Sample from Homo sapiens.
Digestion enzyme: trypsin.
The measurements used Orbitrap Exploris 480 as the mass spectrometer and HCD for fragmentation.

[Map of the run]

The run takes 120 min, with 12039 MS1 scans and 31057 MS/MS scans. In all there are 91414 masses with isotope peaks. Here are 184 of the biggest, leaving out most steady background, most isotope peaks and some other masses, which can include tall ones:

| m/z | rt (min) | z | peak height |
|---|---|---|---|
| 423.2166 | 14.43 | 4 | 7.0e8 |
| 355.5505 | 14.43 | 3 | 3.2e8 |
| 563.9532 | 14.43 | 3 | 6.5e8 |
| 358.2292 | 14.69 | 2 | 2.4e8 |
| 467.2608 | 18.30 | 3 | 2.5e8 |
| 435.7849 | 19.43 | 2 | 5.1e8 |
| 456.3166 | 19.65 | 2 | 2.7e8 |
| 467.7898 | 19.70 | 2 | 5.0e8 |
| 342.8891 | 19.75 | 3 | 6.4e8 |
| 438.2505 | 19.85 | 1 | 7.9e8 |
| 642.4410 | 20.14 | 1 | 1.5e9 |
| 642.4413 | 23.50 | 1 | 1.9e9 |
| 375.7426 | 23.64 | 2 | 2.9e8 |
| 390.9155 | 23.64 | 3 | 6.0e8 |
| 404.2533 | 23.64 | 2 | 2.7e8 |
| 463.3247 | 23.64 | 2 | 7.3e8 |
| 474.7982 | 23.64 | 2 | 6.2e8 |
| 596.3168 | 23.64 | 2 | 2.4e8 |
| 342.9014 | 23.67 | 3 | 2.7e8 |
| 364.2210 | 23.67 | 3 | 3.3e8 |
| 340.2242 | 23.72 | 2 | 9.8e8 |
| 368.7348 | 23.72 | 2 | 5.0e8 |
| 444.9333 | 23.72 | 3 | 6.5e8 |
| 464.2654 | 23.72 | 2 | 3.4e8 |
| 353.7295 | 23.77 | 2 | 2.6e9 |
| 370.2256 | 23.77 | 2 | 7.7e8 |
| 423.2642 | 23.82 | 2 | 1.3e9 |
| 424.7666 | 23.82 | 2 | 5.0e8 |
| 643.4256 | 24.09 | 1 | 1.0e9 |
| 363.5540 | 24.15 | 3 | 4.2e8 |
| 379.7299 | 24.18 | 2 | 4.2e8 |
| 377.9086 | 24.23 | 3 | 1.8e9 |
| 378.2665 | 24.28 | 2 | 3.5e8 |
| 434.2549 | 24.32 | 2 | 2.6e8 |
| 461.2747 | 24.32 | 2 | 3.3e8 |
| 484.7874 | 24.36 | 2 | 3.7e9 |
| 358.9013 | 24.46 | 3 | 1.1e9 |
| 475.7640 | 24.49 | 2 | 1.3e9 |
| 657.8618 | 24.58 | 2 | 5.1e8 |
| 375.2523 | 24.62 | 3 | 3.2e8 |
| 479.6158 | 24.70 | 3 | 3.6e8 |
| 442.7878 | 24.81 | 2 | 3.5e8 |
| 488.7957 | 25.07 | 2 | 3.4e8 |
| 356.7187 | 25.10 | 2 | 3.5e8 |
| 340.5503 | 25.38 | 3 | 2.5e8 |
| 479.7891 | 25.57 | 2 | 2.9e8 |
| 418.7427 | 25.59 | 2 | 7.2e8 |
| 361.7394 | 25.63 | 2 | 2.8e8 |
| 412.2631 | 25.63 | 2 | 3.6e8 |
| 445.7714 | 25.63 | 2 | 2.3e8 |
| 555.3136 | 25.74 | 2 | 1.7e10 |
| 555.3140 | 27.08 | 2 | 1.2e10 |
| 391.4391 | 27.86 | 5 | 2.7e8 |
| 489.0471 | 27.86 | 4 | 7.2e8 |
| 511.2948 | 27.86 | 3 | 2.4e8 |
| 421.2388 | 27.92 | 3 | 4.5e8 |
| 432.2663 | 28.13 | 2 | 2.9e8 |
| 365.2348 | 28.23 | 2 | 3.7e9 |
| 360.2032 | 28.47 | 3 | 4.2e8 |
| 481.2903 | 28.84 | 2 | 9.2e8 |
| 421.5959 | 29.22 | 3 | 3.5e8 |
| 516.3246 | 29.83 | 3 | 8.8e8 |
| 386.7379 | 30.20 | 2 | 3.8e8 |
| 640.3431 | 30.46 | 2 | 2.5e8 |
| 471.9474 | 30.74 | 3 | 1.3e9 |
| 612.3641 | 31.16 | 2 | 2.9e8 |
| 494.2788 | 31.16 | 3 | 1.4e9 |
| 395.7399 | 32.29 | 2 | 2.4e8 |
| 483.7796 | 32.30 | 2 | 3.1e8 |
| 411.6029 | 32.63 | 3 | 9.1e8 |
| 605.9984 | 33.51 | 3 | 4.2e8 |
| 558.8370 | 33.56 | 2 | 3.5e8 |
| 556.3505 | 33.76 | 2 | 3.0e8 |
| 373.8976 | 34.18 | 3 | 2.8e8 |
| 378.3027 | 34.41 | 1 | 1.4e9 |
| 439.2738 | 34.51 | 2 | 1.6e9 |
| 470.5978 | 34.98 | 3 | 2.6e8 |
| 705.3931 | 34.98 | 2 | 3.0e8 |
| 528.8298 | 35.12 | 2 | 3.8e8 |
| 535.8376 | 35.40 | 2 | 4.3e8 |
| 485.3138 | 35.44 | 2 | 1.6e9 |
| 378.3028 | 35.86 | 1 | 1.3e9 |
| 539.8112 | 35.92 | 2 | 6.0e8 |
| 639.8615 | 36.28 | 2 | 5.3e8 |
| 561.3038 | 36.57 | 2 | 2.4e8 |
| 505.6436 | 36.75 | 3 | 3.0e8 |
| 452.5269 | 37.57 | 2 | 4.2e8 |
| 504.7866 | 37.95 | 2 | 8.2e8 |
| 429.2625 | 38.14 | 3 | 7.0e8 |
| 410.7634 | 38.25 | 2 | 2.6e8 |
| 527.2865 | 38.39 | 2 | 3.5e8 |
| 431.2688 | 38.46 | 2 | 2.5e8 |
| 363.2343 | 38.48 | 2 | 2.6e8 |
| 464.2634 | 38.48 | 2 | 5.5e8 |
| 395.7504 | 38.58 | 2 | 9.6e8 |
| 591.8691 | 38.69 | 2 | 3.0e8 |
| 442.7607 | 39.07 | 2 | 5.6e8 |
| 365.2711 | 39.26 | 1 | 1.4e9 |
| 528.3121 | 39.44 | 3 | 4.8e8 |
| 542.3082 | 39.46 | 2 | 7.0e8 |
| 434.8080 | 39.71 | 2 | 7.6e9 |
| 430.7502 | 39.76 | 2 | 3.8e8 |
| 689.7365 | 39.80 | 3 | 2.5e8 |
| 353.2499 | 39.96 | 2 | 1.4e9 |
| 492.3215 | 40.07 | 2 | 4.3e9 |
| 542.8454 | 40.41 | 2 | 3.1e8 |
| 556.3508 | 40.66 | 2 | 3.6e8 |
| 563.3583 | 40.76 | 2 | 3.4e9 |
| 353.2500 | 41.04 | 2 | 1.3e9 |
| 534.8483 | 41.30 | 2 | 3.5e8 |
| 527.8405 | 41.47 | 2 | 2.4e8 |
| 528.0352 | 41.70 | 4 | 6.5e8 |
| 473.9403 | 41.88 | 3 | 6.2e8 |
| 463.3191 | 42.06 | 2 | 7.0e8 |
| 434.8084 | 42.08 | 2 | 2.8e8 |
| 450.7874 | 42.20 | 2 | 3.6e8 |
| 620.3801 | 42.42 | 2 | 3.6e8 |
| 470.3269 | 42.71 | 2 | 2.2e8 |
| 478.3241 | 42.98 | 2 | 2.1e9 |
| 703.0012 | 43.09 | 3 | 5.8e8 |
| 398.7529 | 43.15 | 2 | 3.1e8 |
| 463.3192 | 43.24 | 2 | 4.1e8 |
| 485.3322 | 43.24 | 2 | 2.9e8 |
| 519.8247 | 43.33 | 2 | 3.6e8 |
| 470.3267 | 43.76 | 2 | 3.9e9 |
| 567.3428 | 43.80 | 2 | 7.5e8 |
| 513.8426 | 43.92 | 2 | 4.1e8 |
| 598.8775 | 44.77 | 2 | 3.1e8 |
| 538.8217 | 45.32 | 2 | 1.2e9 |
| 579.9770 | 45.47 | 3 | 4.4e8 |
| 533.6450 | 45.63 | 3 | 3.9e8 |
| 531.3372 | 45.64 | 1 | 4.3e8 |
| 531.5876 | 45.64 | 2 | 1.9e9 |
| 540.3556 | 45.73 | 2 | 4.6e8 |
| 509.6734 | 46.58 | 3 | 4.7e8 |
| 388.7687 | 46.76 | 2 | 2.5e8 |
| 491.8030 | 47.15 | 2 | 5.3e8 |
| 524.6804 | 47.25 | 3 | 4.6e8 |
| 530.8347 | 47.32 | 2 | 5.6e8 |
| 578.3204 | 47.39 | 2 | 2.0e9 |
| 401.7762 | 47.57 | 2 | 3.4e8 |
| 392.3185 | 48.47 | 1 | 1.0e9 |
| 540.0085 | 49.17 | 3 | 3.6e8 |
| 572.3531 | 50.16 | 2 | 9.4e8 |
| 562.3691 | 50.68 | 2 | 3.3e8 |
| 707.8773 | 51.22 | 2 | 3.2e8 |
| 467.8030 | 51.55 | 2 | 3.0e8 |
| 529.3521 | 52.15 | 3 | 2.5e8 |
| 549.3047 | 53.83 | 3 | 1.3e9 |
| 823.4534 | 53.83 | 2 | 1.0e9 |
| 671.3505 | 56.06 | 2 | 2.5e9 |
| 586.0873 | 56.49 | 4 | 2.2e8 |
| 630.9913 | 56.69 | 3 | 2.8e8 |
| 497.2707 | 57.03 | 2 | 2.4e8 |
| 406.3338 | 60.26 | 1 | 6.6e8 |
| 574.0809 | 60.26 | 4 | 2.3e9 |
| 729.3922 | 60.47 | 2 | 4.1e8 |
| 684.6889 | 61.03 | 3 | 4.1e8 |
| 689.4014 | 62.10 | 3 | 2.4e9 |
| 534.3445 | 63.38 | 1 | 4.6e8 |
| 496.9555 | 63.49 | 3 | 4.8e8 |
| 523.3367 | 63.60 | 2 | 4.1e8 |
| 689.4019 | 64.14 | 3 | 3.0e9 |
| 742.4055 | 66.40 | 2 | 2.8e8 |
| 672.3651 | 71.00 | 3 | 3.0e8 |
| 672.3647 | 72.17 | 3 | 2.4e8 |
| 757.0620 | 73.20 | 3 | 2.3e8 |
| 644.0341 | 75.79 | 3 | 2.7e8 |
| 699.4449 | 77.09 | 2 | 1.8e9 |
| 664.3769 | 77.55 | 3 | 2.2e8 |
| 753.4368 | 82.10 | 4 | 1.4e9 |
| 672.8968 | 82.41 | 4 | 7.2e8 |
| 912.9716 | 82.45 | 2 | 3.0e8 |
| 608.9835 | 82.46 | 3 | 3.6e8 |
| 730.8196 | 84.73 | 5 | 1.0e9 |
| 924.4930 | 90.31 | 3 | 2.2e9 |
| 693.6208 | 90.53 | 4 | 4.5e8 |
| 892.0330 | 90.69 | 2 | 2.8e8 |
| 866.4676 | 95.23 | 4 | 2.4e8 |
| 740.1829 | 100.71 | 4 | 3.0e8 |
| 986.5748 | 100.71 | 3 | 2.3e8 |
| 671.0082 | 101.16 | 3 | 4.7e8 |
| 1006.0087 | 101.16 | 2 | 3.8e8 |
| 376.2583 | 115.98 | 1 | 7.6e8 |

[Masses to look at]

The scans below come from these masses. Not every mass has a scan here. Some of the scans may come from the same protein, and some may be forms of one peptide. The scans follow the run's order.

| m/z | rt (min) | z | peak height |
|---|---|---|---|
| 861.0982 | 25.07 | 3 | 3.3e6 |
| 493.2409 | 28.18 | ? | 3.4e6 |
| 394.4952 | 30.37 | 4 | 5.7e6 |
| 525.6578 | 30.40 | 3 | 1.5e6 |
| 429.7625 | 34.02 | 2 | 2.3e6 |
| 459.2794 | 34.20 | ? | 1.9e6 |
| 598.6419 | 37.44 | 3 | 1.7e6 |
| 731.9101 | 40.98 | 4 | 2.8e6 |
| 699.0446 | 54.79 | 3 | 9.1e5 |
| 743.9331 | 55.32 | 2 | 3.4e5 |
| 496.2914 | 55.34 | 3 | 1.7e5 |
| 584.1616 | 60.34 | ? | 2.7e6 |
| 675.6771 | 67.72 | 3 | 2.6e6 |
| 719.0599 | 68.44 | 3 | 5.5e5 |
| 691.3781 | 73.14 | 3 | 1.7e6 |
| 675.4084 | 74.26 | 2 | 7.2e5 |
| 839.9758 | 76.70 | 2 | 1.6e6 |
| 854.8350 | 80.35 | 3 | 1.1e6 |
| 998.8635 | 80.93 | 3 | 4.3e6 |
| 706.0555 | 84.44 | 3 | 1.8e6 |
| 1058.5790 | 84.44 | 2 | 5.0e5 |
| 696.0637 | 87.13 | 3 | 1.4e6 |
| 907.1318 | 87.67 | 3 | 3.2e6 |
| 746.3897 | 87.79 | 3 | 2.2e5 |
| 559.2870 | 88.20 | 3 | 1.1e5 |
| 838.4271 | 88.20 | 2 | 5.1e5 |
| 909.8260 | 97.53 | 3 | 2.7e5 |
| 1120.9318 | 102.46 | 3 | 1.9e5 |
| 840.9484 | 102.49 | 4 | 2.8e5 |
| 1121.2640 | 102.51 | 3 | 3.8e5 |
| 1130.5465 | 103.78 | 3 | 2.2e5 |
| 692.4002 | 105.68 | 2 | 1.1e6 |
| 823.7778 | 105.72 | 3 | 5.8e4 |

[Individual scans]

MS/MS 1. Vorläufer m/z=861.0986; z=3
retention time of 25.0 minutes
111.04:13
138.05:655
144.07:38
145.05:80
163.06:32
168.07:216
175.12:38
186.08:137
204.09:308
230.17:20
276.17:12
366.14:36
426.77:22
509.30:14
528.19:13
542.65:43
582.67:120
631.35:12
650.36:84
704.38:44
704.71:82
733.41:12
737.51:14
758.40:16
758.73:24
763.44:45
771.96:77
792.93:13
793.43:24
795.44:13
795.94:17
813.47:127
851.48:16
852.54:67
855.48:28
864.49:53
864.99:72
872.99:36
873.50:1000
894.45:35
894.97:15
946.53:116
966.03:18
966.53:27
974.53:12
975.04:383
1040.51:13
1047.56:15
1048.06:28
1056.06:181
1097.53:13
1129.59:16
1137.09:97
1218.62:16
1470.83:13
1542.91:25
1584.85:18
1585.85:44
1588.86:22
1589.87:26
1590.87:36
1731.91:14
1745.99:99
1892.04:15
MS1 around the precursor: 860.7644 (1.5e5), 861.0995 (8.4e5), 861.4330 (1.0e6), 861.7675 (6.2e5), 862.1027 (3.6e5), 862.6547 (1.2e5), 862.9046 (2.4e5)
Best match: [+304.2071]-K[+304.2071]DN[+1038.3751]TTVTR
Confidence: very likely, 90%
Runners-up: -
Source protein: Lysosome-associated membrane glycoprotein 1 (LAMP1, P11279)
Annotated peaks: oxonium HexNAc fragment (138.05), oxonium HexNAc fragment (144.07), oxonium HexNAc-2H2O (168.07), y1 (175.12), oxonium HexNAc-H2O (186.08), oxonium HexNAc (204.09), y2 (276.17), oxonium HexHexNAc (366.14), b2(2+) (426.77), oxonium Hex2HexNAc (528.19), Y1(3+) (582.67), Y1+Fuc(3+) (631.35), Y2(3+) (650.36), Y3(3+) (704.38), Y3(3+) iso1 (704.71), b1 (737.51), Y4(3+) (758.40), Y4(3+) iso1 (758.73), Y0(2+) (771.96), b2 (852.54), Y1(2+) (873.50), Y1+Fuc(2+) (946.53), Y2(2+) (975.04), Y2+Fuc(2+) (1048.06), Y3(2+) (1056.06), Y4(2+) (1137.09), Y0 (1542.91), Y1 (1745.99), Y1+Fuc (1892.04)

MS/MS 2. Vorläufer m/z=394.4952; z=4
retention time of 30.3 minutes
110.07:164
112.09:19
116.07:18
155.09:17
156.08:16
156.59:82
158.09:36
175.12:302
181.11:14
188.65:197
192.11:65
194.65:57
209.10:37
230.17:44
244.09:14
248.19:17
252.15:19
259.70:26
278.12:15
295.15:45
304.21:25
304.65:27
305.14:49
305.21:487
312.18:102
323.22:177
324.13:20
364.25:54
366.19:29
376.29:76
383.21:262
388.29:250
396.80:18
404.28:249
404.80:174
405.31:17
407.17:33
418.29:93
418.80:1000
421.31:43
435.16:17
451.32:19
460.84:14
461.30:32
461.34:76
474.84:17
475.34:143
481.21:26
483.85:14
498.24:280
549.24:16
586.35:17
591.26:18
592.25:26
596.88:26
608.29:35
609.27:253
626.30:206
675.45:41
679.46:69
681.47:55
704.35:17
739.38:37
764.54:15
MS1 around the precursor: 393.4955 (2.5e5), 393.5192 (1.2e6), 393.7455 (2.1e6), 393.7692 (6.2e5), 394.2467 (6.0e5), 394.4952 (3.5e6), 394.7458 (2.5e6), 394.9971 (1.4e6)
Best match: [+304.2071]-VK[+304.2071]IQDAHR
Confidence: near certain, 99%
Runners-up: -
Source protein: WD repeat-containing protein 1 (WDR1, O75083)
Annotated peaks: immonium H (110.07), immonium R-NH3 (112.09), y2(2+) (156.59), y1-NH3 (158.09), y1 (175.12), int. AH-CO (181.11), y3(2+) (192.11), int. AH (209.10), int. QD (244.09), y2-NH3 (295.15), y5-H2O(2+) (304.65), y5-NH3(2+) (305.14), tag ion (305.21), y2 (312.18), int. DAH (324.13), y3-NH3 (366.19), a1 (376.29), y3 (383.21), b1 (404.28), b2(2+) (418.80), b3(2+) (475.34), y4-NH3 (481.21), y4 (498.24), y7(2+) (586.35), b5(2+) (596.88), y5-H2O (608.29), y5-NH3 (609.27), y5 (626.30), y6 (739.38)

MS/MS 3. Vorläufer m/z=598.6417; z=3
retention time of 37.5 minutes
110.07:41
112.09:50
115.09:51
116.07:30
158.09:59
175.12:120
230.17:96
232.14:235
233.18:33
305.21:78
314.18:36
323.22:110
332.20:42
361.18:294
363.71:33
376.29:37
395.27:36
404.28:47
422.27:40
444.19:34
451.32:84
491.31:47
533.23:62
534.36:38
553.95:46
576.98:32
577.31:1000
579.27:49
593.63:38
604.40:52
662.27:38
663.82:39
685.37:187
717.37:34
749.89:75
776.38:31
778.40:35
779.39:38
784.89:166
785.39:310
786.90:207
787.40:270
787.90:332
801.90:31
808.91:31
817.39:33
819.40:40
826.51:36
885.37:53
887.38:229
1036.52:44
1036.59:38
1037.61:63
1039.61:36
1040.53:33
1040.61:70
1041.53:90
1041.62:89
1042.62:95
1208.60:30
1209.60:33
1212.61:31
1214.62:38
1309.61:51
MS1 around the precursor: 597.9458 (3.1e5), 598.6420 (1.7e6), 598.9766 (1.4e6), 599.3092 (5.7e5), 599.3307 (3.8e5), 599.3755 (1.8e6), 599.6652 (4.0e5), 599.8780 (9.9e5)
Best match: [+304.2071]-VSLM[+15.9949]RPQEGDEGR
Confidence: near certain, 99%
Runners-up: -
Source protein: Isoform 4 of Anthrax toxin receptor 2 (ANTXR2, P58335-4)
Annotated peaks: immonium R-NH3 (112.09), y1-NH3 (158.09), y1 (175.12), y2 (232.14), tag ion (305.21), y3 (361.18), a1 (376.29), b1 (404.28), y8(2+) (444.19), b2 (491.31), y5 (533.23), prec-CH4SO(3+) (577.31), b3 (604.40), y6 (662.27), b10(2+) (717.37), b12-NH3(2+) (801.90), y8 (887.38)

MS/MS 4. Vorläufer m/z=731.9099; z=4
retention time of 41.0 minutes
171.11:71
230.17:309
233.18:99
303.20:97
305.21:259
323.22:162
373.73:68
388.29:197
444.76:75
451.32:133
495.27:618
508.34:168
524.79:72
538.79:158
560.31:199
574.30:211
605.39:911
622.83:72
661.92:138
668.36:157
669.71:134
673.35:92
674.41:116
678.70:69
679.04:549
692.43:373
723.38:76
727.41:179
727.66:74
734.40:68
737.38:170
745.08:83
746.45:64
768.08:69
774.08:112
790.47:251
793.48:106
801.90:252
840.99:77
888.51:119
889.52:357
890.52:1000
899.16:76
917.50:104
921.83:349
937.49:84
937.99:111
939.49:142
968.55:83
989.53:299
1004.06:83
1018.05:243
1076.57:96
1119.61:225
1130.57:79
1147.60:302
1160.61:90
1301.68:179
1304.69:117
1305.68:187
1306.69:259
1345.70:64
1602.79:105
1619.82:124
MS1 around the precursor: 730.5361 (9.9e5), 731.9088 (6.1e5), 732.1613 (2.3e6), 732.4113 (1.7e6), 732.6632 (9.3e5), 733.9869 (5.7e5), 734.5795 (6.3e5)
Best match: [+304.2071]-RVGEQDSAPTQEK[+304.2071]PTSPGK[+304.2071]
Confidence: near certain, 99%
Runners-up: -
Source protein: Sorbin and SH3 domain-containing protein 1 (SORBS1, Q9BX66)
Annotated peaks: y3(2+) (303.20), tag ion (305.21), b4(2+) (373.73), y1 (451.32), b6(2+) (495.27), y2 (508.34), b7(2+) (538.79), b8(2+) (574.30), y3 (605.39), b9(2+) (622.83), y7(2+) (661.92), b10(2+) (673.35), y4-H2O (674.41), b13(3+) (679.04), y4 (692.43), prec-H2O(4+) (727.41), prec-NH3(4+) (727.66), b11(2+) (737.38), b15(3+) (745.08), b4 (746.45), b16(3+) (774.08), y9(2+) (790.47), y5 (793.48), b12(2+) (801.90), y10(2+) (840.99), int. PTQEK[+304.2071] (888.51), y11(2+) (889.52), y6 (890.52), y13(2+) (968.55), b6 (989.53), b13(2+) (1018.05), b7 (1076.57), a8 (1119.61), b8-NH3 (1130.57), b8 (1147.60), b16(2+) (1160.61), b10 (1345.70), b12 (1602.79)

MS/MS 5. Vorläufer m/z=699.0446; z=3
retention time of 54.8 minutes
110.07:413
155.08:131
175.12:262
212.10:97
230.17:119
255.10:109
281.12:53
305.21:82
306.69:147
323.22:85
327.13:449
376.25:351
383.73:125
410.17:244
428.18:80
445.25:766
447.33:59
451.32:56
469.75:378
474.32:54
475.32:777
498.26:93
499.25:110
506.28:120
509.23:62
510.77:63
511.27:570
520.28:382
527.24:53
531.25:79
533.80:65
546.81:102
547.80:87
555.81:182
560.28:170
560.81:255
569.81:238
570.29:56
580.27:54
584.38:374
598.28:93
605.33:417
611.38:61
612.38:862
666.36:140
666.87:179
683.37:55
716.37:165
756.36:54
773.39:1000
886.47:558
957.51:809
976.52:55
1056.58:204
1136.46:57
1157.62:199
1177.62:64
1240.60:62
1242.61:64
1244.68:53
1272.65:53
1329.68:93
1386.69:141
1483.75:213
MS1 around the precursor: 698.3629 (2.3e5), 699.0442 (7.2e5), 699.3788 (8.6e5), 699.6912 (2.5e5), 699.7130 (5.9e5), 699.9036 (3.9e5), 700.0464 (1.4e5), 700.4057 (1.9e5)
Best match: [+304.2071]-AVHPGGDTVAIGGVDGNVR
Confidence: near certain, 99%
Runners-up: -
Source protein: WD repeat-containing protein 1 (WDR1, O75083)
Annotated peaks: immonium H (110.07), int. PG (155.08), y1 (175.12), int. PGG (212.10), tag ion (305.21), b3(2+) (306.69), int. PGGD (327.13), b1 (376.25), b5(2+) (383.73), int. PGGDT (428.18), y4 (445.25), a2 (447.33), b7(2+) (469.75), b2 (475.32), b8-H2O(2+) (511.27), b8(2+) (520.28), int. PGGDTV (527.24), y5 (560.28), b9-H2O(2+) (560.81), b9(2+) (569.81), a3 (584.38), b10(2+) (605.33), b3 (612.38), y7 (716.37), y8-NH3 (756.36), y8 (773.39), y9 (886.47), y10 (957.51), y11 (1056.58), y12 (1157.62), y13 (1272.65), y14 (1329.68), y15 (1386.69), y16 (1483.75)

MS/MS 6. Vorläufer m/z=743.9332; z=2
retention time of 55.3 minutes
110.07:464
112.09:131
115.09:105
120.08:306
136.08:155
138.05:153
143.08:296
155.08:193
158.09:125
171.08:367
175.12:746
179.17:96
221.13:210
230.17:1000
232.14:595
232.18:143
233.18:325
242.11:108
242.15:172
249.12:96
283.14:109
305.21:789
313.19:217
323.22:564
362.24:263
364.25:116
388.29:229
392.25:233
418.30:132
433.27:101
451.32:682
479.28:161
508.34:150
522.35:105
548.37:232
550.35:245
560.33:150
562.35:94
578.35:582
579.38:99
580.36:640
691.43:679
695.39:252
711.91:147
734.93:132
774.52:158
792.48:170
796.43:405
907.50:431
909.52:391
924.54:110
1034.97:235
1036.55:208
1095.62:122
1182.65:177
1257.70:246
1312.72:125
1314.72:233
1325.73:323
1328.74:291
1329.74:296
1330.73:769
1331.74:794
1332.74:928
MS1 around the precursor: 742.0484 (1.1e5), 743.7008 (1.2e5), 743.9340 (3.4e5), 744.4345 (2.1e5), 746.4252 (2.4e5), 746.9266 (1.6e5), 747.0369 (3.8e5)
Best match: [+304.2071]-SSVLTN[+0.9840]EK[+304.2071]
Confidence: near certain, 99%
Runners-up: -
Source protein: Sorbin and SH3 domain-containing protein 1 (SORBS1, Q9BX66)
Annotated peaks: tag ion (305.21), a1 (364.25), b1 (392.25), y1 (451.32), b2 (479.28), a3 (550.35), b3-H2O (560.33), y2-H2O (562.35), b3 (578.35), y2 (580.36), b4 (691.43), y3 (695.39), prec-H2O(2+) (734.93), b5 (792.48), y4 (796.43), b6 (907.50), y5 (909.52), b7 (1036.55), y7 (1095.62)

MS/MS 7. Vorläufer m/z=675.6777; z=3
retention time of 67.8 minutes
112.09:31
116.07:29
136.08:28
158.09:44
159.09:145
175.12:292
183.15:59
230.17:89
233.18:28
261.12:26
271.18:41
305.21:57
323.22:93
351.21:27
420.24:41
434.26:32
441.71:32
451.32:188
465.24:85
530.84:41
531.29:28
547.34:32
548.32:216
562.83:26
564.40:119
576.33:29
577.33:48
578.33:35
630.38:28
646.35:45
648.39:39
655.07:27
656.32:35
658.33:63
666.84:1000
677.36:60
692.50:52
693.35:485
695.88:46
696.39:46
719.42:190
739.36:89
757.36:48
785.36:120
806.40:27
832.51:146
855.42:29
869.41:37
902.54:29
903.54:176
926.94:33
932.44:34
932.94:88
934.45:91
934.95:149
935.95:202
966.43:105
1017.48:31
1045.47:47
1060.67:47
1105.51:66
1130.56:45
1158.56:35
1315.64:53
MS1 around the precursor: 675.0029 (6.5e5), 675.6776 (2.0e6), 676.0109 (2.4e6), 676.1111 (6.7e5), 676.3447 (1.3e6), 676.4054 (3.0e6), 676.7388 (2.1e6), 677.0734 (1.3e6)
Best match: [+304.2071]-C[+57.0215]IDPIRC[+57.0215]EEPYLR
Confidence: near certain, 99%
Runners-up: -
Source protein: Fibulin-5 (FBLN5, Q9UBX5)
Annotated peaks: immonium R-NH3 (112.09), immonium Y (136.08), y1-NH3 (158.09), y1 (175.12), int. PY (261.12), y2-NH3 (271.18), tag ion (305.21), b1 (465.24), y4-NH3 (531.29), y4 (548.32), b2 (578.33), int. PIRC[+57.0215]E (656.32), y10-NH3(2+) (658.33), y10(2+) (666.84), y5 (677.36), b3 (693.35), b9(2+) (739.36), int. PIRC[+57.0215]EE (785.36), y6 (806.40), b11(2+) (869.41), y7 (966.43), y8-NH3 (1105.51), y10-NH3 (1315.64)

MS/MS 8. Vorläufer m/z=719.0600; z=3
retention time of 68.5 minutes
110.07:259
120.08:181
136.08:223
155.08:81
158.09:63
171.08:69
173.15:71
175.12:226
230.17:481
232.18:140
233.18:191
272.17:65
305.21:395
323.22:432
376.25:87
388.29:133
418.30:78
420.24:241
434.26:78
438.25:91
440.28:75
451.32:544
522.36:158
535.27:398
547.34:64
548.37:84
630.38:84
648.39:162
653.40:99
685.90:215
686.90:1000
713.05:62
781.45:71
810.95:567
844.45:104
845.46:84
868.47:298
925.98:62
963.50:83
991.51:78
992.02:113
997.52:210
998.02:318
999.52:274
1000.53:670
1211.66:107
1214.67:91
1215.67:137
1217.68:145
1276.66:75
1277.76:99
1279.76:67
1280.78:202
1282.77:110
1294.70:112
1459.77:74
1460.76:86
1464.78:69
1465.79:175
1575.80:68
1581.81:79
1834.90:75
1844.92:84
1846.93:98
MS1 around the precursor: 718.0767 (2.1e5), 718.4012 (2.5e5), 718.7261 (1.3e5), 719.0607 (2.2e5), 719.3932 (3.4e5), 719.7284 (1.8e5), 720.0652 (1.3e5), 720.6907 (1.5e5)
Best match: [+304.2071]-DN[+0.9840]GIRPSSLEQMAK[+304.2071]
Confidence: near certain, 99%
Runners-up: -
Source protein: Trifunctional enzyme subunit beta, mitochondrial (HADHB, P55084)
Annotated peaks: tag ion (305.21), b1 (420.24), y1 (451.32), y2 (522.36), b2 (535.27), y3 (653.40), prec-H2O(3+) (713.05), y4 (781.45), y12(2+) (810.95), b5-NH3 (844.45), y13(2+) (868.47), y9 (1294.70)

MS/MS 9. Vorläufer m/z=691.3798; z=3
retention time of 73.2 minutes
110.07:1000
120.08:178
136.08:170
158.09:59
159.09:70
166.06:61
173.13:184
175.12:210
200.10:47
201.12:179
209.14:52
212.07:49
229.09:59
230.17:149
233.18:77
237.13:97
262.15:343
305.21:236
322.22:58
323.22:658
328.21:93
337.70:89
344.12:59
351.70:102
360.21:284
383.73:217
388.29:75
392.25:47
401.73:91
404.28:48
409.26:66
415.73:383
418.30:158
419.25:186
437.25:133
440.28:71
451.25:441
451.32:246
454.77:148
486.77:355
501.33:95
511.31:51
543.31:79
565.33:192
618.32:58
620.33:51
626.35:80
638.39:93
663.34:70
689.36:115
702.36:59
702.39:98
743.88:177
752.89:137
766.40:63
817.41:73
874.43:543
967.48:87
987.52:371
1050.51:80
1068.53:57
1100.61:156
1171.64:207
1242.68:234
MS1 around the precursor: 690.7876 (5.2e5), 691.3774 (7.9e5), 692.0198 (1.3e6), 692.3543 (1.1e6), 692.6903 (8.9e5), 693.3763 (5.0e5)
Best match: [+304.2071]-LM[+15.9949]HQAALLGQALQDSR
Confidence: near certain, 99%
Runners-up: -
Source protein: Thioredoxin reductase 1, cytoplasmic (TXNRD1, Q16881)
Annotated peaks: immonium H (110.07), y1-NH3 (158.09), y1 (175.12), int. QA (200.10), y2 (262.15), tag ion (305.21), b3(2+) (351.70), b4(2+) (415.73), b1 (418.30), b5(2+) (451.25), b6(2+) (486.77), b2-CH4SO (501.33), b7(2+) (543.31), b2 (565.33), y5 (618.32), b3-CH4SO (638.39), y6 (689.36), b3 (702.39), y7 (817.41), y8 (874.43), y9 (987.52), y10 (1100.61), y11 (1171.64), y12 (1242.68)

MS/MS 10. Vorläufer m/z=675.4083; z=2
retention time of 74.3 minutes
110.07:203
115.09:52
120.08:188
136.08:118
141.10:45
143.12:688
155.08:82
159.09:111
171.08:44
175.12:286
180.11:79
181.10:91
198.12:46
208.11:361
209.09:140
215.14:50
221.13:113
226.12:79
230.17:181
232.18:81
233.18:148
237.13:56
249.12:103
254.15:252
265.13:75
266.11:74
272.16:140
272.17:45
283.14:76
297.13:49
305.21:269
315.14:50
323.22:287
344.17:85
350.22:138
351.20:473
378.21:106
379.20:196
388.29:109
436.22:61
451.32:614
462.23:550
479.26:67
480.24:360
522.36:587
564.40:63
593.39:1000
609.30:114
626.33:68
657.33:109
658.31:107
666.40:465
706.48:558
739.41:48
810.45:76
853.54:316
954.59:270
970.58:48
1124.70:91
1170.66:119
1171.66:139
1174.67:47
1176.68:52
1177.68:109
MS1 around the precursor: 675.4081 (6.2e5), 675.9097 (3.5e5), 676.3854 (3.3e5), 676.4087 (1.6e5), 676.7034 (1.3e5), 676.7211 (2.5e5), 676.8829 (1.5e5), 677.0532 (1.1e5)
Best match: QPGITFIAAK[+304.2071]
Confidence: near certain, 99%
Runners-up: -
Source protein: Cathepsin D (CTSD, P07339)
Annotated peaks: immonium F (120.08), int. PG (155.08), a2 (198.12), b2-H2O (208.11), b2-NH3 (209.09), int. IT (215.14), int. TF-CO (221.13), b2 (226.12), int. TF (249.12), int. GIT-H2O (254.15), b3-H2O (265.13), b3-NH3 (266.11), int. GIT (272.16), b3 (283.14), tag ion (305.21), b4-H2O (378.21), b4-NH3 (379.20), y1 (451.32), b5-H2O (479.26), b5-NH3 (480.24), y2 (522.36), y3 (593.39), b6-H2O (626.33), prec-H2O(2+) (666.40), y4 (706.48), b7-H2O (739.41), b8-H2O (810.45), y5 (853.54), y6 (954.59), y8 (1124.70)

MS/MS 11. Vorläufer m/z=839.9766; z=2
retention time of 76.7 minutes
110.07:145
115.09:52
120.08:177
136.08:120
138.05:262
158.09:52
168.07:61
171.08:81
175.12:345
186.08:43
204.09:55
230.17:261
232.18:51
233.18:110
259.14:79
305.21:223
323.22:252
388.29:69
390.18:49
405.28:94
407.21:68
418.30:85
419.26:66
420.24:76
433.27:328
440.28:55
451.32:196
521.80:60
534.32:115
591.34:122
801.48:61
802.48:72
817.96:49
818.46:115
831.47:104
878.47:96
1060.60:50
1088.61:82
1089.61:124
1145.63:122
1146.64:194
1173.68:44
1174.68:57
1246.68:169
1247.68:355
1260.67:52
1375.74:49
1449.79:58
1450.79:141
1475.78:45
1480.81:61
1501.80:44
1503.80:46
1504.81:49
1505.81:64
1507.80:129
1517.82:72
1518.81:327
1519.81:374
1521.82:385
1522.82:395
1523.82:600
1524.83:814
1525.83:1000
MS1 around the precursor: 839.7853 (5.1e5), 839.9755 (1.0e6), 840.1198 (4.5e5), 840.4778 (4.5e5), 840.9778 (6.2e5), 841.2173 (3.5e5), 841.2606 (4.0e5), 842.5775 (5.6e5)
Best match: [+304.2071]-QTGPISATLVMTR
Confidence: near certain, 99%
Runners-up: -
Source protein: Fibulin-5 (FBLN5, Q9UBX5)
Annotated peaks: y1-NH3 (158.09), y1 (175.12), y2-NH3 (259.14), tag ion (305.21), y3-NH3 (390.18), a1 (405.28), y3 (407.21), b1 (433.27), b2 (534.32), b3 (591.34), b5 (801.48), prec-NH3(2+) (831.47), y8 (878.47), b8 (1060.60), y10 (1088.61), y11 (1145.63), b9 (1173.68), b9 iso1 (1174.68), y12 (1246.68)

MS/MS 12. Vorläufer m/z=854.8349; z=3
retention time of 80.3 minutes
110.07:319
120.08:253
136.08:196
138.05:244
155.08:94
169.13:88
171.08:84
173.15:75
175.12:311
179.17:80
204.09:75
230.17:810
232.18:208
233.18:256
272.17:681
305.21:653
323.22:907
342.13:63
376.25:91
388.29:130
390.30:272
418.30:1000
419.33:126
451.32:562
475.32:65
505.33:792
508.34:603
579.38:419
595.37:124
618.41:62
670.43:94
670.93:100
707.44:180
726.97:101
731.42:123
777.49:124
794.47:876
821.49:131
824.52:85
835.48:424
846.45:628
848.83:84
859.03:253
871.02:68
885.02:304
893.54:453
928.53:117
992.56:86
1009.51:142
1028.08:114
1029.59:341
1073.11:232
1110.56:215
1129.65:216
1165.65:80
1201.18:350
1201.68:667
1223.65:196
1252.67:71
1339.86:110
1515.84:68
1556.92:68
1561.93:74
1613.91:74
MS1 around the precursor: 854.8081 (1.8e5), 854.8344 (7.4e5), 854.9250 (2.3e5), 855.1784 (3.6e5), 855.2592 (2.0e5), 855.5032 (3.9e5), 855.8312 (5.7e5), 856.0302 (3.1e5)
Best match: none found

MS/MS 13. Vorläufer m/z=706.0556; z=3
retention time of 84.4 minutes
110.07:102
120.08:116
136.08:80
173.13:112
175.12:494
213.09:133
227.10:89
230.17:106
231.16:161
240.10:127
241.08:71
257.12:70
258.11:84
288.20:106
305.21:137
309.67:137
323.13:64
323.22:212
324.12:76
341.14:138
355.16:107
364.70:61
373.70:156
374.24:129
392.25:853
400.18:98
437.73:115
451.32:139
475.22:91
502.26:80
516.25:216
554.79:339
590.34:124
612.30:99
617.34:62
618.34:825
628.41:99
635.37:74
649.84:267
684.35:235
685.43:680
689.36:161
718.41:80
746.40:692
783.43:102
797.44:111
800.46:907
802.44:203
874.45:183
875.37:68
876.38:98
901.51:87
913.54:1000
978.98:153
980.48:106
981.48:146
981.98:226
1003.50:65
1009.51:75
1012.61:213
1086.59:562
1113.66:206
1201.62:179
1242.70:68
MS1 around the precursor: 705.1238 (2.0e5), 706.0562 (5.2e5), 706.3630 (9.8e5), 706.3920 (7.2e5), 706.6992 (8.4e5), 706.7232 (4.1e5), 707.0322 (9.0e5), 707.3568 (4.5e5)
Best match: [+304.2071]-SPEQQETVLDGNLIIR
Confidence: near certain, 99%
Runners-up: -
Source protein: Inter-alpha-trypsin inhibitor heavy chain H4 (ITIH4, Q14624)
Annotated peaks: y1 (175.12), int. PE (227.10), int. EQ-H2O (240.10), int. QQ (257.12), int. EQ (258.11), y2 (288.20), tag ion (305.21), int. PEQ (355.16), b1 (392.25), int. LDGN (400.18), a3 (590.34), b3 (618.34), y5 (628.41), y6 (685.43), a4 (718.41), b4 (746.40), y7-NH3 (783.43), y7 (800.46), b5 (874.45), y8 (913.54), b6 (1003.50), y9 (1012.61), y10 (1113.66), y11 (1242.70)

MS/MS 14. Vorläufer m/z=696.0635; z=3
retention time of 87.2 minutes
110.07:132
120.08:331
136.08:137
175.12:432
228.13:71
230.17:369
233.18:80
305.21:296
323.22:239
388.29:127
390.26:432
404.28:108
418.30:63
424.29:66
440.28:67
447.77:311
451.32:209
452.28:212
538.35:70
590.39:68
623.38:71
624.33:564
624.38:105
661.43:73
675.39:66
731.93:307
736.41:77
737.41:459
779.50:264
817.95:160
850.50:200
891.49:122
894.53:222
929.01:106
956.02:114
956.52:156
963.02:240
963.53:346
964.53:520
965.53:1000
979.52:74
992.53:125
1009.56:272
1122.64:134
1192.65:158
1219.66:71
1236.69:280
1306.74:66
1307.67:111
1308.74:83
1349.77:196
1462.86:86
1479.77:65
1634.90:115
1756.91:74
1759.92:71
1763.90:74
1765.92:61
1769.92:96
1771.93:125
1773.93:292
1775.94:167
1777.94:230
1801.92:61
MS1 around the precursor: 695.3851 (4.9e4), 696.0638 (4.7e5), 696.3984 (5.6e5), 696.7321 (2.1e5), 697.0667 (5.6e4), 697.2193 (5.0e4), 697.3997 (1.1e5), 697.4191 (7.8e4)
Best match: [+304.2071]-FGDLLNIDDTAK[+304.2071]R
Confidence: near certain, 99%
Runners-up: -
Source protein: Sorbin and SH3 domain-containing protein 1 (SORBS1, Q9BX66)
Annotated peaks: immonium F (120.08), y1 (175.12), int. LN (228.13), tag ion (305.21), y4(2+) (390.26), a1 (424.29), y5(2+) (447.77), b1 (452.28), y2-NH3 (590.39), b3 (624.33), y3-NH3 (661.43), y9(2+) (675.39), y10(2+) (731.93), b4 (737.41), y4 (779.50), y12(2+) (817.95), b5 (850.50), y5 (894.53), b6 (964.53), y6-NH3 (992.53), y6 (1009.56), y7 (1122.64), b8 (1192.65), y8-NH3 (1219.66), y8 (1236.69), b9 (1307.67), y9 (1349.77), y10 (1462.86), b11 (1479.77), y12 (1634.90)

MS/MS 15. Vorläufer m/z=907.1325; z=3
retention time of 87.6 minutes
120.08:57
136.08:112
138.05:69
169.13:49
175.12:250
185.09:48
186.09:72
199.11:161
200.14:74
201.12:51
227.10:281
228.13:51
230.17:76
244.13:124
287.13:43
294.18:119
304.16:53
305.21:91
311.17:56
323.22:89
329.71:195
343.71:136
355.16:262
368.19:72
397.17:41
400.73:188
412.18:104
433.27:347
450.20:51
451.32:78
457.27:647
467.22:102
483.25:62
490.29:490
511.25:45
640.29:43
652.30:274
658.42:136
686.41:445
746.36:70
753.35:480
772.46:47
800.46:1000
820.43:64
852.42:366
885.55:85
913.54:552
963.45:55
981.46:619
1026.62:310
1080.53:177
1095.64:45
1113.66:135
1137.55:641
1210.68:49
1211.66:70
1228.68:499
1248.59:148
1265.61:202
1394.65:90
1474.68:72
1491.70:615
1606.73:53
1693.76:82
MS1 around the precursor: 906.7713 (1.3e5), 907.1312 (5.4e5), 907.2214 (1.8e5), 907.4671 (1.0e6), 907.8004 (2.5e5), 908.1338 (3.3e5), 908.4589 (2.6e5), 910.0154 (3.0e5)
Best match: [+304.2071]-QGPVNLLSDPEQGVEVTGQYER
Confidence: near certain, 99%
Runners-up: -
Source protein: Inter-alpha-trypsin inhibitor heavy chain H4 (ITIH4, Q14624)
Annotated peaks: immonium Y (136.08), y1 (175.12), int. QG (186.09), int. PE-CO (199.11), int. NL-CO (200.14), int. LS (201.12), int. PE (227.10), int. NL (228.13), y2-NH3 (287.13), y2 (304.16), tag ion (305.21), int. PVN (311.17), int. PEQ (355.16), int. GPVN (368.19), int. PEQG (412.18), b1 (433.27), y3-NH3 (450.20), y3 (467.22), b2 (490.29), int. PEQGV (511.25), int. PEQGVE (640.29), y5 (652.30), a4 (658.42), b4 (686.41), y13(2+) (746.36), y6 (753.35), a5 (772.46), b5 (800.46), y7 (852.42), a6 (885.55), b6 (913.54), y8-H2O (963.45), y8 (981.46), b7 (1026.62), y9 (1080.53), b8-H2O (1095.64), b8 (1113.66), y10 (1137.55), b9-H2O (1210.68), b9-NH3 (1211.66), b9 (1228.68), y11-NH3 (1248.59), y11 (1265.61), y12 (1394.65), y13-NH3 (1474.68), y13 (1491.70), y14 (1606.73), y15 (1693.76)

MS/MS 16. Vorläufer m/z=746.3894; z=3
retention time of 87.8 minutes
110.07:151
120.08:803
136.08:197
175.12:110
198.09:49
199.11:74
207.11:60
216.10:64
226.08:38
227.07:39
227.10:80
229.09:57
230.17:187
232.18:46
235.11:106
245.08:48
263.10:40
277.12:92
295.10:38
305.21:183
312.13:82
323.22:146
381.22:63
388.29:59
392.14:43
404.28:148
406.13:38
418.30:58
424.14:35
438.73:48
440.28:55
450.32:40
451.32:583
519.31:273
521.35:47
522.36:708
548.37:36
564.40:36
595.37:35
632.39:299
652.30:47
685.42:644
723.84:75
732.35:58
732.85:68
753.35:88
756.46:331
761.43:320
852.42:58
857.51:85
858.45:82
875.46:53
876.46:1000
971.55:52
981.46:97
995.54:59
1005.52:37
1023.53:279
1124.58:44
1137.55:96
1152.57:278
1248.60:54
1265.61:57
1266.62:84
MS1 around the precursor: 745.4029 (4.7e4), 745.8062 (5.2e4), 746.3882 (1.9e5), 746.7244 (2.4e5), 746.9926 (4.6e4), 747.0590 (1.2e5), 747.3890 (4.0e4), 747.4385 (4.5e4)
Best match: [+304.2071]-VDLEDFENNTAYAK[+304.2071]
Confidence: near certain, 99%
Runners-up: -
Source protein: Microfibril-associated glycoprotein 4 (MFAP4, P55083)
Annotated peaks: immonium F (120.08), immonium Y (136.08), int. NT-H2O (198.09), int. AY-CO (207.11), int. NT (216.10), int. ED-H2O (227.07), int. NN (229.09), int. AY (235.11), int. ED (245.08), int. DF (263.10), int. FE (277.12), tag ion (305.21), int. EDF (392.14), b1 (404.28), y1 (451.32), b2 (519.31), y2 (522.36), b3 (632.39), y3 (685.42), y4 (756.46), b4 (761.43), y5 (857.51), b5-H2O (858.45), b5 (876.46), y6 (971.55), a6 (995.54), b6-H2O (1005.52), b6 (1023.53), a7 (1124.58), b7 (1152.57), b8-H2O (1248.60), b8 (1266.62)

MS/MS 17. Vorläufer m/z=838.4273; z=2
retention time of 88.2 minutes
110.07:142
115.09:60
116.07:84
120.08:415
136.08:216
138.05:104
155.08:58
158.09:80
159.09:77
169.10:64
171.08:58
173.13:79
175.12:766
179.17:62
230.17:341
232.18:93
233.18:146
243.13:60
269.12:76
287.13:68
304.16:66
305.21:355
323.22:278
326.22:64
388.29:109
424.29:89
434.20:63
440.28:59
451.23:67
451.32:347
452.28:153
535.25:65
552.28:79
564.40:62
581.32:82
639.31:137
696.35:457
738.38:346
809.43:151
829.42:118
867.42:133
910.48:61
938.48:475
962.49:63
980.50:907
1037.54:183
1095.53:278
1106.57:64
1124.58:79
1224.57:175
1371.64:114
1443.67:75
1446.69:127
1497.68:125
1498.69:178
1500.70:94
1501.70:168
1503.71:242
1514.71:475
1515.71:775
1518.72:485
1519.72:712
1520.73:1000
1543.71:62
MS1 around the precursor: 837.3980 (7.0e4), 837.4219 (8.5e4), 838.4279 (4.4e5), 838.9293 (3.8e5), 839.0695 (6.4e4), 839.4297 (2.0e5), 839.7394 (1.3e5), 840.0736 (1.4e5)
Best match: [+304.2071]-FEDLEVSTFER
Confidence: near certain, 99%
Runners-up: -
Source protein: 3-ketodihydrosphingosine reductase (KDSR, Q06136)
Annotated peaks: immonium F (120.08), y1-NH3 (158.09), y1 (175.12), int. LE (243.13), y2-NH3 (287.13), y2 (304.16), tag ion (305.21), a1 (424.29), y3-NH3 (434.20), y3 (451.23), b1 (452.28), y4-NH3 (535.25), y4 (552.28), b2 (581.32), y5 (639.31), b3 (696.35), y6 (738.38), b4 (809.43), prec-H2O(2+) (829.42), y7 (867.42), a5 (910.48), b5 (938.48), y8-H2O (962.49), y8 (980.50), b6 (1037.54), y9 (1095.53), b7-H2O (1106.57), b7 (1124.58), y10 (1224.57)

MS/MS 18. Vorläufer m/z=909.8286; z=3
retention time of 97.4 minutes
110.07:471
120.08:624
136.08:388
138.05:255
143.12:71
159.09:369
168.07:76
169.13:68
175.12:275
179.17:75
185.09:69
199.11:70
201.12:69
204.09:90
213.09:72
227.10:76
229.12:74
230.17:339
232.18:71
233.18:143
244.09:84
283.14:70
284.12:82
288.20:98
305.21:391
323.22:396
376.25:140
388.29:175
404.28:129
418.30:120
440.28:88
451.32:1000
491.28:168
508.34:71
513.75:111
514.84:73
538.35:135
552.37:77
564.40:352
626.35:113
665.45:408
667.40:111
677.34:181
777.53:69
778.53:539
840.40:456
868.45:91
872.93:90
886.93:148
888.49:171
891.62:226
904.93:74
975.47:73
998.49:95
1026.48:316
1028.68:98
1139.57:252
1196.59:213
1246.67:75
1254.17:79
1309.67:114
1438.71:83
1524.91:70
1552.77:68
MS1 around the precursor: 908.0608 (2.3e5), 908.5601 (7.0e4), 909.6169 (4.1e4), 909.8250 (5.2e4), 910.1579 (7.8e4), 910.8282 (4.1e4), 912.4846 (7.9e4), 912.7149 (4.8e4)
Best match: [+304.2071]-ADGEYWLGLQ[+0.9840]NM[+15.9949]HLLTLK[+304.2071]
Confidence: toss-up, 55%
Runners-up: [+304.2071]-ADGEYWLGLQN[+0.9840]M[+15.9949]HLLTLK[+304.2071] [long shot, 35%]; [+304.2071]-ADGEYWLGLQNM[+15.9949]HLLTLK[+304.2071] with an M+1 precursor [long shot, 5%]
Source protein: Microfibril-associated glycoprotein 4 (MFAP4, P55083)
Annotated peaks, taking the likeliest candidate: immonium H (110.07), immonium Y (136.08), immonium W (159.09), int. Q[+0.9840]N (244.09), tag ion (305.21), b1 (376.25), y1 (451.32), b2 (491.28), y6(2+) (514.84), y2 (564.40), y3 (665.45), b4 (677.34), y4 (778.53), b5 (840.40), prec-CH4SO(3+) (888.49), y5 (891.62), b14(2+) (975.47), a6 (998.49), b6 (1026.48), y6 (1028.68), b7 (1139.57), b8 (1196.59), b9 (1309.67), b10 (1438.71), y11-CH4SO (1524.91), b11 (1552.77)

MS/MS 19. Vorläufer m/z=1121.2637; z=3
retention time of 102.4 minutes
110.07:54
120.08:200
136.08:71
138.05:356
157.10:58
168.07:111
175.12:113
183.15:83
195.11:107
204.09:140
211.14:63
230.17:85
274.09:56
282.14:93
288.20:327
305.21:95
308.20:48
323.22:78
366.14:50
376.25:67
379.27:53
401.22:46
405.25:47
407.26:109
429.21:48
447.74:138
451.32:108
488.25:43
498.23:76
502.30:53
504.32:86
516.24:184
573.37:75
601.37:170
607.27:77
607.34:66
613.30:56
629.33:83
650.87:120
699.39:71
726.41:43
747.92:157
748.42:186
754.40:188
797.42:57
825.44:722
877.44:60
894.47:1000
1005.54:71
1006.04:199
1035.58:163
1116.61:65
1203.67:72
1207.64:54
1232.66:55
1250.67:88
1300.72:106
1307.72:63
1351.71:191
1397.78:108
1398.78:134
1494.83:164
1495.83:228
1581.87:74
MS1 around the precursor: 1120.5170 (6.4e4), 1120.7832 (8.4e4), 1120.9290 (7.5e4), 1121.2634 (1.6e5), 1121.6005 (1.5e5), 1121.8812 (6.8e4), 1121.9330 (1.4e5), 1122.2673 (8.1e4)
Best match: [+304.2071]-ASGSFAPISQTPPSFSPPPPLVPPAPEDLR with an M+1 precursor
Confidence: near certain, 99%
Runners-up: -
Source protein: Sorbin and SH3 domain-containing protein 1 (SORBS1, Q9BX66)
Annotated peaks: immonium F (120.08), y1 (175.12), int. PI-CO (183.15), int. PP (195.11), int. PI (211.14), int. PPS (282.14), y2 (288.20), tag ion (305.21), int. PPL (308.20), b1 (376.25), int. PPPL (405.25), int. PPLV (407.26), int. PPSF (429.21), y8(2+) (447.74), int. PPPPL (502.30), int. PPPLV (504.32), int. PPSFS (516.24), int. PPPPLV (601.37), int. PPAPED (607.27), b4 (607.34), int. PPSFSP (613.30), y5 (629.33), y12(2+) (650.87), y13(2+) (699.39), a5 (726.41), y14(2+) (747.92), y14(2+) iso1 (748.42), b5 (754.40), y7 (797.42), b6 (825.44), y8-NH3 (877.44), y8 (894.47), y19(2+) (1005.54), y19(2+) iso1 (1006.04), b8 (1035.58), y11 (1203.67), b10-H2O (1232.66), b10 (1250.67), y12 (1300.72), b11 (1351.71), y13 (1397.78), y13 iso1 (1398.78), y14 (1494.83), y14 iso1 (1495.83), y15 (1581.87)

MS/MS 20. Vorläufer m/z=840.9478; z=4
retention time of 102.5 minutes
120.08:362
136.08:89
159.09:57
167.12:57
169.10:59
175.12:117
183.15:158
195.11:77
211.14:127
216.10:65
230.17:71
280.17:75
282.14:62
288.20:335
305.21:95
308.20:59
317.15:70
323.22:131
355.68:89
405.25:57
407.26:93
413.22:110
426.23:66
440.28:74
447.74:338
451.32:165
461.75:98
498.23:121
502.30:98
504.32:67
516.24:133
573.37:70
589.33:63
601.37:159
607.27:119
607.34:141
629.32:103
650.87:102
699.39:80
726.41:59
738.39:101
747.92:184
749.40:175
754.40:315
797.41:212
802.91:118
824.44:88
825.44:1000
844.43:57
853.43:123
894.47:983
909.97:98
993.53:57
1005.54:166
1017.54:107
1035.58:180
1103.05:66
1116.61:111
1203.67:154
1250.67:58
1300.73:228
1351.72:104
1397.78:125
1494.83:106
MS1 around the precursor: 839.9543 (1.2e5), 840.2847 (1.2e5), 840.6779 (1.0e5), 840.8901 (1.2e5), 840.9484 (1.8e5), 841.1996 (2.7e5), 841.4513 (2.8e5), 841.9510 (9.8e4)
Best match: [+304.2071]-ASGSFAPISQTPPSFSPPPPLVPPAPEDLR
Confidence: near certain, 99%
Runners-up: -
Source protein: Sorbin and SH3 domain-containing protein 1 (SORBS1, Q9BX66)
Annotated peaks: immonium F (120.08), int. PP-CO (167.12), int. AP (169.10), y1 (175.12), int. PI-CO (183.15), int. PP (195.11), int. PI (211.14), int. SQ (216.10), int. PPS (282.14), y2 (288.20), tag ion (305.21), int. PPL (308.20), int. SQT (317.15), int. PPPL (405.25), int. PPLV (407.26), int. PISQ (426.23), y8(2+) (447.74), int. PPPPL (502.30), int. PPPLV (504.32), int. PPSFS (516.24), b4-H2O (589.33), int. PPPPLV (601.37), int. PPAPED (607.27), b4 (607.34), y5 (629.32), y12(2+) (650.87), y13(2+) (699.39), a5 (726.41), y14(2+) (747.92), b5 (754.40), y7 (797.41), b6 (825.44), y8 (894.47), y9 (993.53), y19(2+) (1005.54), b8 (1035.58), y11 (1203.67), b10 (1250.67), y12 (1300.73), b11 (1351.72), y13 (1397.78), y14 (1494.83)

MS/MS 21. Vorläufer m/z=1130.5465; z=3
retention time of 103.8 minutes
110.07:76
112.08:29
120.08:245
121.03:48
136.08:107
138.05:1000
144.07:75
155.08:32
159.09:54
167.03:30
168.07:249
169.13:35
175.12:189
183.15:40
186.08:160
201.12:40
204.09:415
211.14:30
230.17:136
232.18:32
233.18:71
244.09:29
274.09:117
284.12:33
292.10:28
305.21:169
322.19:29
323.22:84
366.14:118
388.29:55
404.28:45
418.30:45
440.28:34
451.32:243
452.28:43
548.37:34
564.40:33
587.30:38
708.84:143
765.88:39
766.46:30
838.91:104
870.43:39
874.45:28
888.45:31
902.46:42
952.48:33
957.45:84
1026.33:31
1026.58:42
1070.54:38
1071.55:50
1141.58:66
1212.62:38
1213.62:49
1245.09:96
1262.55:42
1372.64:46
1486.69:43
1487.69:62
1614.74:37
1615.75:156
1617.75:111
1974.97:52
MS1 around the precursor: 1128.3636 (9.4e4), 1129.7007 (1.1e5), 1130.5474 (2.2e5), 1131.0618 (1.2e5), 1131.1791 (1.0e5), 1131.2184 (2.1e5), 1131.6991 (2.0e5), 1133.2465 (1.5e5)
Best match: [+304.2071]-FSTFDRDQDLFVQNC[+57.0215]AALSSGAFWFR
Confidence: near certain, 99%
Runners-up: -
Source protein: Microfibril-associated glycoprotein 4 (MFAP4, P55083)
Annotated peaks: immonium F (120.08), immonium W (159.09), y1 (175.12), tag ion (305.21), y2 (322.19), b1 (452.28), b7(2+) (587.30), b9(2+) (708.84), b11(2+) (838.91), y7 (870.43), b12(2+) (888.45), b5 (902.46), b13(2+) (952.48), y8 (957.45), y9 (1070.54), y9 iso1 (1071.55), y10 (1141.58), y11 (1212.62), y11 iso1 (1213.62), y12 (1372.64), y13 (1486.69), y13 iso1 (1487.69), y14 (1614.74)

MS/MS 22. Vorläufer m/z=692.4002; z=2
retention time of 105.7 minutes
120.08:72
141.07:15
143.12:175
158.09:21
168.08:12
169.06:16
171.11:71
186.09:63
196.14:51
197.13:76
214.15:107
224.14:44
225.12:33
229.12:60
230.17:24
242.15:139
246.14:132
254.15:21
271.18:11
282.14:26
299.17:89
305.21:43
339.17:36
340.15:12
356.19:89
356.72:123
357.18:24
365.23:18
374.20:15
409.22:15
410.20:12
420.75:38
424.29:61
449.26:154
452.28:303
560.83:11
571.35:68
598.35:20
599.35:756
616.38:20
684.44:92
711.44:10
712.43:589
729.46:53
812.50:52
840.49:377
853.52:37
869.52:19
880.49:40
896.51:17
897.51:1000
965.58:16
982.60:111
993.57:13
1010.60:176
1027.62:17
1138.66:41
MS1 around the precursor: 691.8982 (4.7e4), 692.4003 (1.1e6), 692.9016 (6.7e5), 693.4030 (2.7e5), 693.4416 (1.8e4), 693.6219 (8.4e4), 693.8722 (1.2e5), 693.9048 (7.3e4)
Best match: [+304.2071]-FFLQGIQLN
Confidence: near certain, 99%
Runners-up: -
Source protein: Lysosome-associated membrane glycoprotein 1 (LAMP1, P11279)
Annotated peaks: immonium F (120.08), int. GI-CO (143.12), int. QG-CO (158.09), int. GI (171.11), int. QG (186.09), int. LQ-CO (214.15), y2-NH3 (229.12), int. LQ (242.15), y2 (246.14), int. LQG (299.17), tag ion (305.21), y3-H2O (356.19), y3-NH3 (357.18), y3 (374.20), a1 (424.29), b1 (452.28), a2 (571.35), b2 (599.35), a3 (684.44), b3 (712.43), a4 (812.50), b4 (840.49), a5 (869.52), b5-NH3 (880.49), b5 (897.51), a6 (982.60), b6-NH3 (993.57), b6 (1010.60), b7 (1138.66)

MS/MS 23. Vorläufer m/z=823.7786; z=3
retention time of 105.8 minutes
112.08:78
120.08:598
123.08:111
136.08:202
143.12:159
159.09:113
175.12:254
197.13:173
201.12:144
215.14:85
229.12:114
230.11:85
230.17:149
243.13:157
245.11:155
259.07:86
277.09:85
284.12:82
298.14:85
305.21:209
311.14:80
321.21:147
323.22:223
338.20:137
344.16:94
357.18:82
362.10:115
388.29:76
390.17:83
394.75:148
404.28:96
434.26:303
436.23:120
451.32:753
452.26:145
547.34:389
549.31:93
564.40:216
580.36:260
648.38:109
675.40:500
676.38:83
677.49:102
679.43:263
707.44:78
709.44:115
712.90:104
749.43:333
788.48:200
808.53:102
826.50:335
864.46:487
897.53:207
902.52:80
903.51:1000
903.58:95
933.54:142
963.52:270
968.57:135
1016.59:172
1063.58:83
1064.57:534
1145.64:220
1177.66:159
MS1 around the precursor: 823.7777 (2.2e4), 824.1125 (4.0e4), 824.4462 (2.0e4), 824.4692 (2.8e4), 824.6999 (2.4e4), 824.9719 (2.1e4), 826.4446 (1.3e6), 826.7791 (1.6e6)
Best match: [+304.2071]-EIQLDLEM[+15.9949]ITVN[+0.9840]TVINFR
Confidence: near certain, 99%
Runners-up: -
Source protein: Fibulin-5 (FBLN5, Q9UBX5)
Annotated peaks: immonium F (120.08), y1 (175.12), int. IT-H2O (197.13), int. TV (201.12), int. IT (215.14), int. LD (229.12), int. LE (243.13), int. EM[+15.9949]-H2O (259.07), int. EM[+15.9949] (277.09), tag ion (305.21), int. QLD (357.18), int. LEM[+15.9949] (390.17), b1 (434.26), y3 (436.23), b2 (547.34), y4 (549.31), y5 (648.38), b3 (675.40), y6 (749.43), b4 (788.48), y7 (864.46), b5 (903.51), y8 (963.52), b6 (1016.59), y9 (1064.57), b7 (1145.64), y10 (1177.66)

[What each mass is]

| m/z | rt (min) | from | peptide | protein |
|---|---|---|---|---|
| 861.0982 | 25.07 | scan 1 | [+304.2071]-K[+304.2071]DN[+1038.3751]TTVTR | LAMP1 |
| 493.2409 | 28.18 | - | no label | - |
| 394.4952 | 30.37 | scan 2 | [+304.2071]-VK[+304.2071]IQDAHR | WDR1 |
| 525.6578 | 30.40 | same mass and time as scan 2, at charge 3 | [+304.2071]-VK[+304.2071]IQDAHR | WDR1 |
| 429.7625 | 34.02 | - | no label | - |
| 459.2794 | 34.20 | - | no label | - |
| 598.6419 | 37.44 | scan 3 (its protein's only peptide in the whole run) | [+304.2071]-VSLM[+15.9949]RPQEGDEGR | ANTXR2 (rests on one peptide) |
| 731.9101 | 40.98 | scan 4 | [+304.2071]-RVGEQDSAPTQEK[+304.2071]PTSPGK[+304.2071] | SORBS1 |
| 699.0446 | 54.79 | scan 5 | [+304.2071]-AVHPGGDTVAIGGVDGNVR | WDR1 |
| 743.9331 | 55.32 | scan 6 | [+304.2071]-SSVLTN[+0.9840]EK[+304.2071] | SORBS1 |
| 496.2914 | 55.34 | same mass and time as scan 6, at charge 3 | [+304.2071]-SSVLTN[+0.9840]EK[+304.2071] | SORBS1 |
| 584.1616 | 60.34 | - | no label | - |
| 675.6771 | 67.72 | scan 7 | [+304.2071]-C[+57.0215]IDPIRC[+57.0215]EEPYLR | FBLN5 |
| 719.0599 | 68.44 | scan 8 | [+304.2071]-DN[+0.9840]GIRPSSLEQMAK[+304.2071] | HADHB |
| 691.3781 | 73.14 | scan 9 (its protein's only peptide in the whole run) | [+304.2071]-LM[+15.9949]HQAALLGQALQDSR | TXNRD1 (rests on one peptide) |
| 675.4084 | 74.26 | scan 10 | QPGITFIAAK[+304.2071] | CTSD |
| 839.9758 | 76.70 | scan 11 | [+304.2071]-QTGPISATLVMTR | FBLN5 |
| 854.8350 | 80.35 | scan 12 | no label | - |
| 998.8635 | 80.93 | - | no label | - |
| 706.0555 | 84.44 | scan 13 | [+304.2071]-SPEQQETVLDGNLIIR | ITIH4 |
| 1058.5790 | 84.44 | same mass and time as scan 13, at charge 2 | [+304.2071]-SPEQQETVLDGNLIIR | ITIH4 |
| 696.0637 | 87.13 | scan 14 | [+304.2071]-FGDLLNIDDTAK[+304.2071]R | SORBS1 |
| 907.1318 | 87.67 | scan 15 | [+304.2071]-QGPVNLLSDPEQGVEVTGQYER | ITIH4 |
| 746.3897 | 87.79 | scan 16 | [+304.2071]-VDLEDFENNTAYAK[+304.2071] | MFAP4 |
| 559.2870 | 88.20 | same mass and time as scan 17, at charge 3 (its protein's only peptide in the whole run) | [+304.2071]-FEDLEVSTFER | KDSR (rests on one peptide) |
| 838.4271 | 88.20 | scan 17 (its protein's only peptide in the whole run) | [+304.2071]-FEDLEVSTFER | KDSR (rests on one peptide) |
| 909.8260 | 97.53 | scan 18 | [+304.2071]-ADGEYWLGLQ[+0.9840]NM[+15.9949]HLLTLK[+304.2071] (modification uncertain) | MFAP4 |
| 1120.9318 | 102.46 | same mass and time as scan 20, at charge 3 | [+304.2071]-ASGSFAPISQTPPSFSPPPPLVPPAPEDLR | SORBS1 |
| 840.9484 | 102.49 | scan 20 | [+304.2071]-ASGSFAPISQTPPSFSPPPPLVPPAPEDLR | SORBS1 |
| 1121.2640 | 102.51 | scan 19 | [+304.2071]-ASGSFAPISQTPPSFSPPPPLVPPAPEDLR with an M+1 precursor | SORBS1 |
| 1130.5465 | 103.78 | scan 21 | [+304.2071]-FSTFDRDQDLFVQNC[+57.0215]AALSSGAFWFR | MFAP4 |
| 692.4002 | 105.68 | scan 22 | [+304.2071]-FFLQGIQLN | LAMP1 |
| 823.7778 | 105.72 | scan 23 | [+304.2071]-EIQLDLEM[+15.9949]ITVN[+0.9840]TVINFR | FBLN5 |

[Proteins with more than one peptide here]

- Scans 1 and 22: 2 peptides of Lysosome-associated membrane glycoprotein 1 (LAMP1, P11279). These scans cover residues 247-254 and 299-307 of its 417 residues.
- Scans 2 and 5: 2 peptides of WD repeat-containing protein 1 (WDR1, O75083). These scans cover residues 452-470 and 568-575 of its 606 residues.
- Scans 4, 6, 14, 19 and 20: 4 peptides of Sorbin and SH3 domain-containing protein 1 (SORBS1, Q9BX66). These scans cover residues 227-256, 335-353, 543-550 and 777-789 of its 1292 residues.
- Scans 7, 11 and 23: 3 peptides of Fibulin-5 (FBLN5, Q9UBX5). These scans cover residues 314-326, 396-408 and 415-432 of its 448 residues.
- Scans 13 and 15: 2 peptides of Inter-alpha-trypsin inhibitor heavy chain H4 (ITIH4, Q14624). These scans cover residues 225-240 and 754-775 of its 930 residues.
- Scans 16, 18 and 21: 3 peptides of Microfibril-associated glycoprotein 4 (MFAP4, P55083). These scans cover residues 106-123, 130-143 and 185-210 of its 255 residues.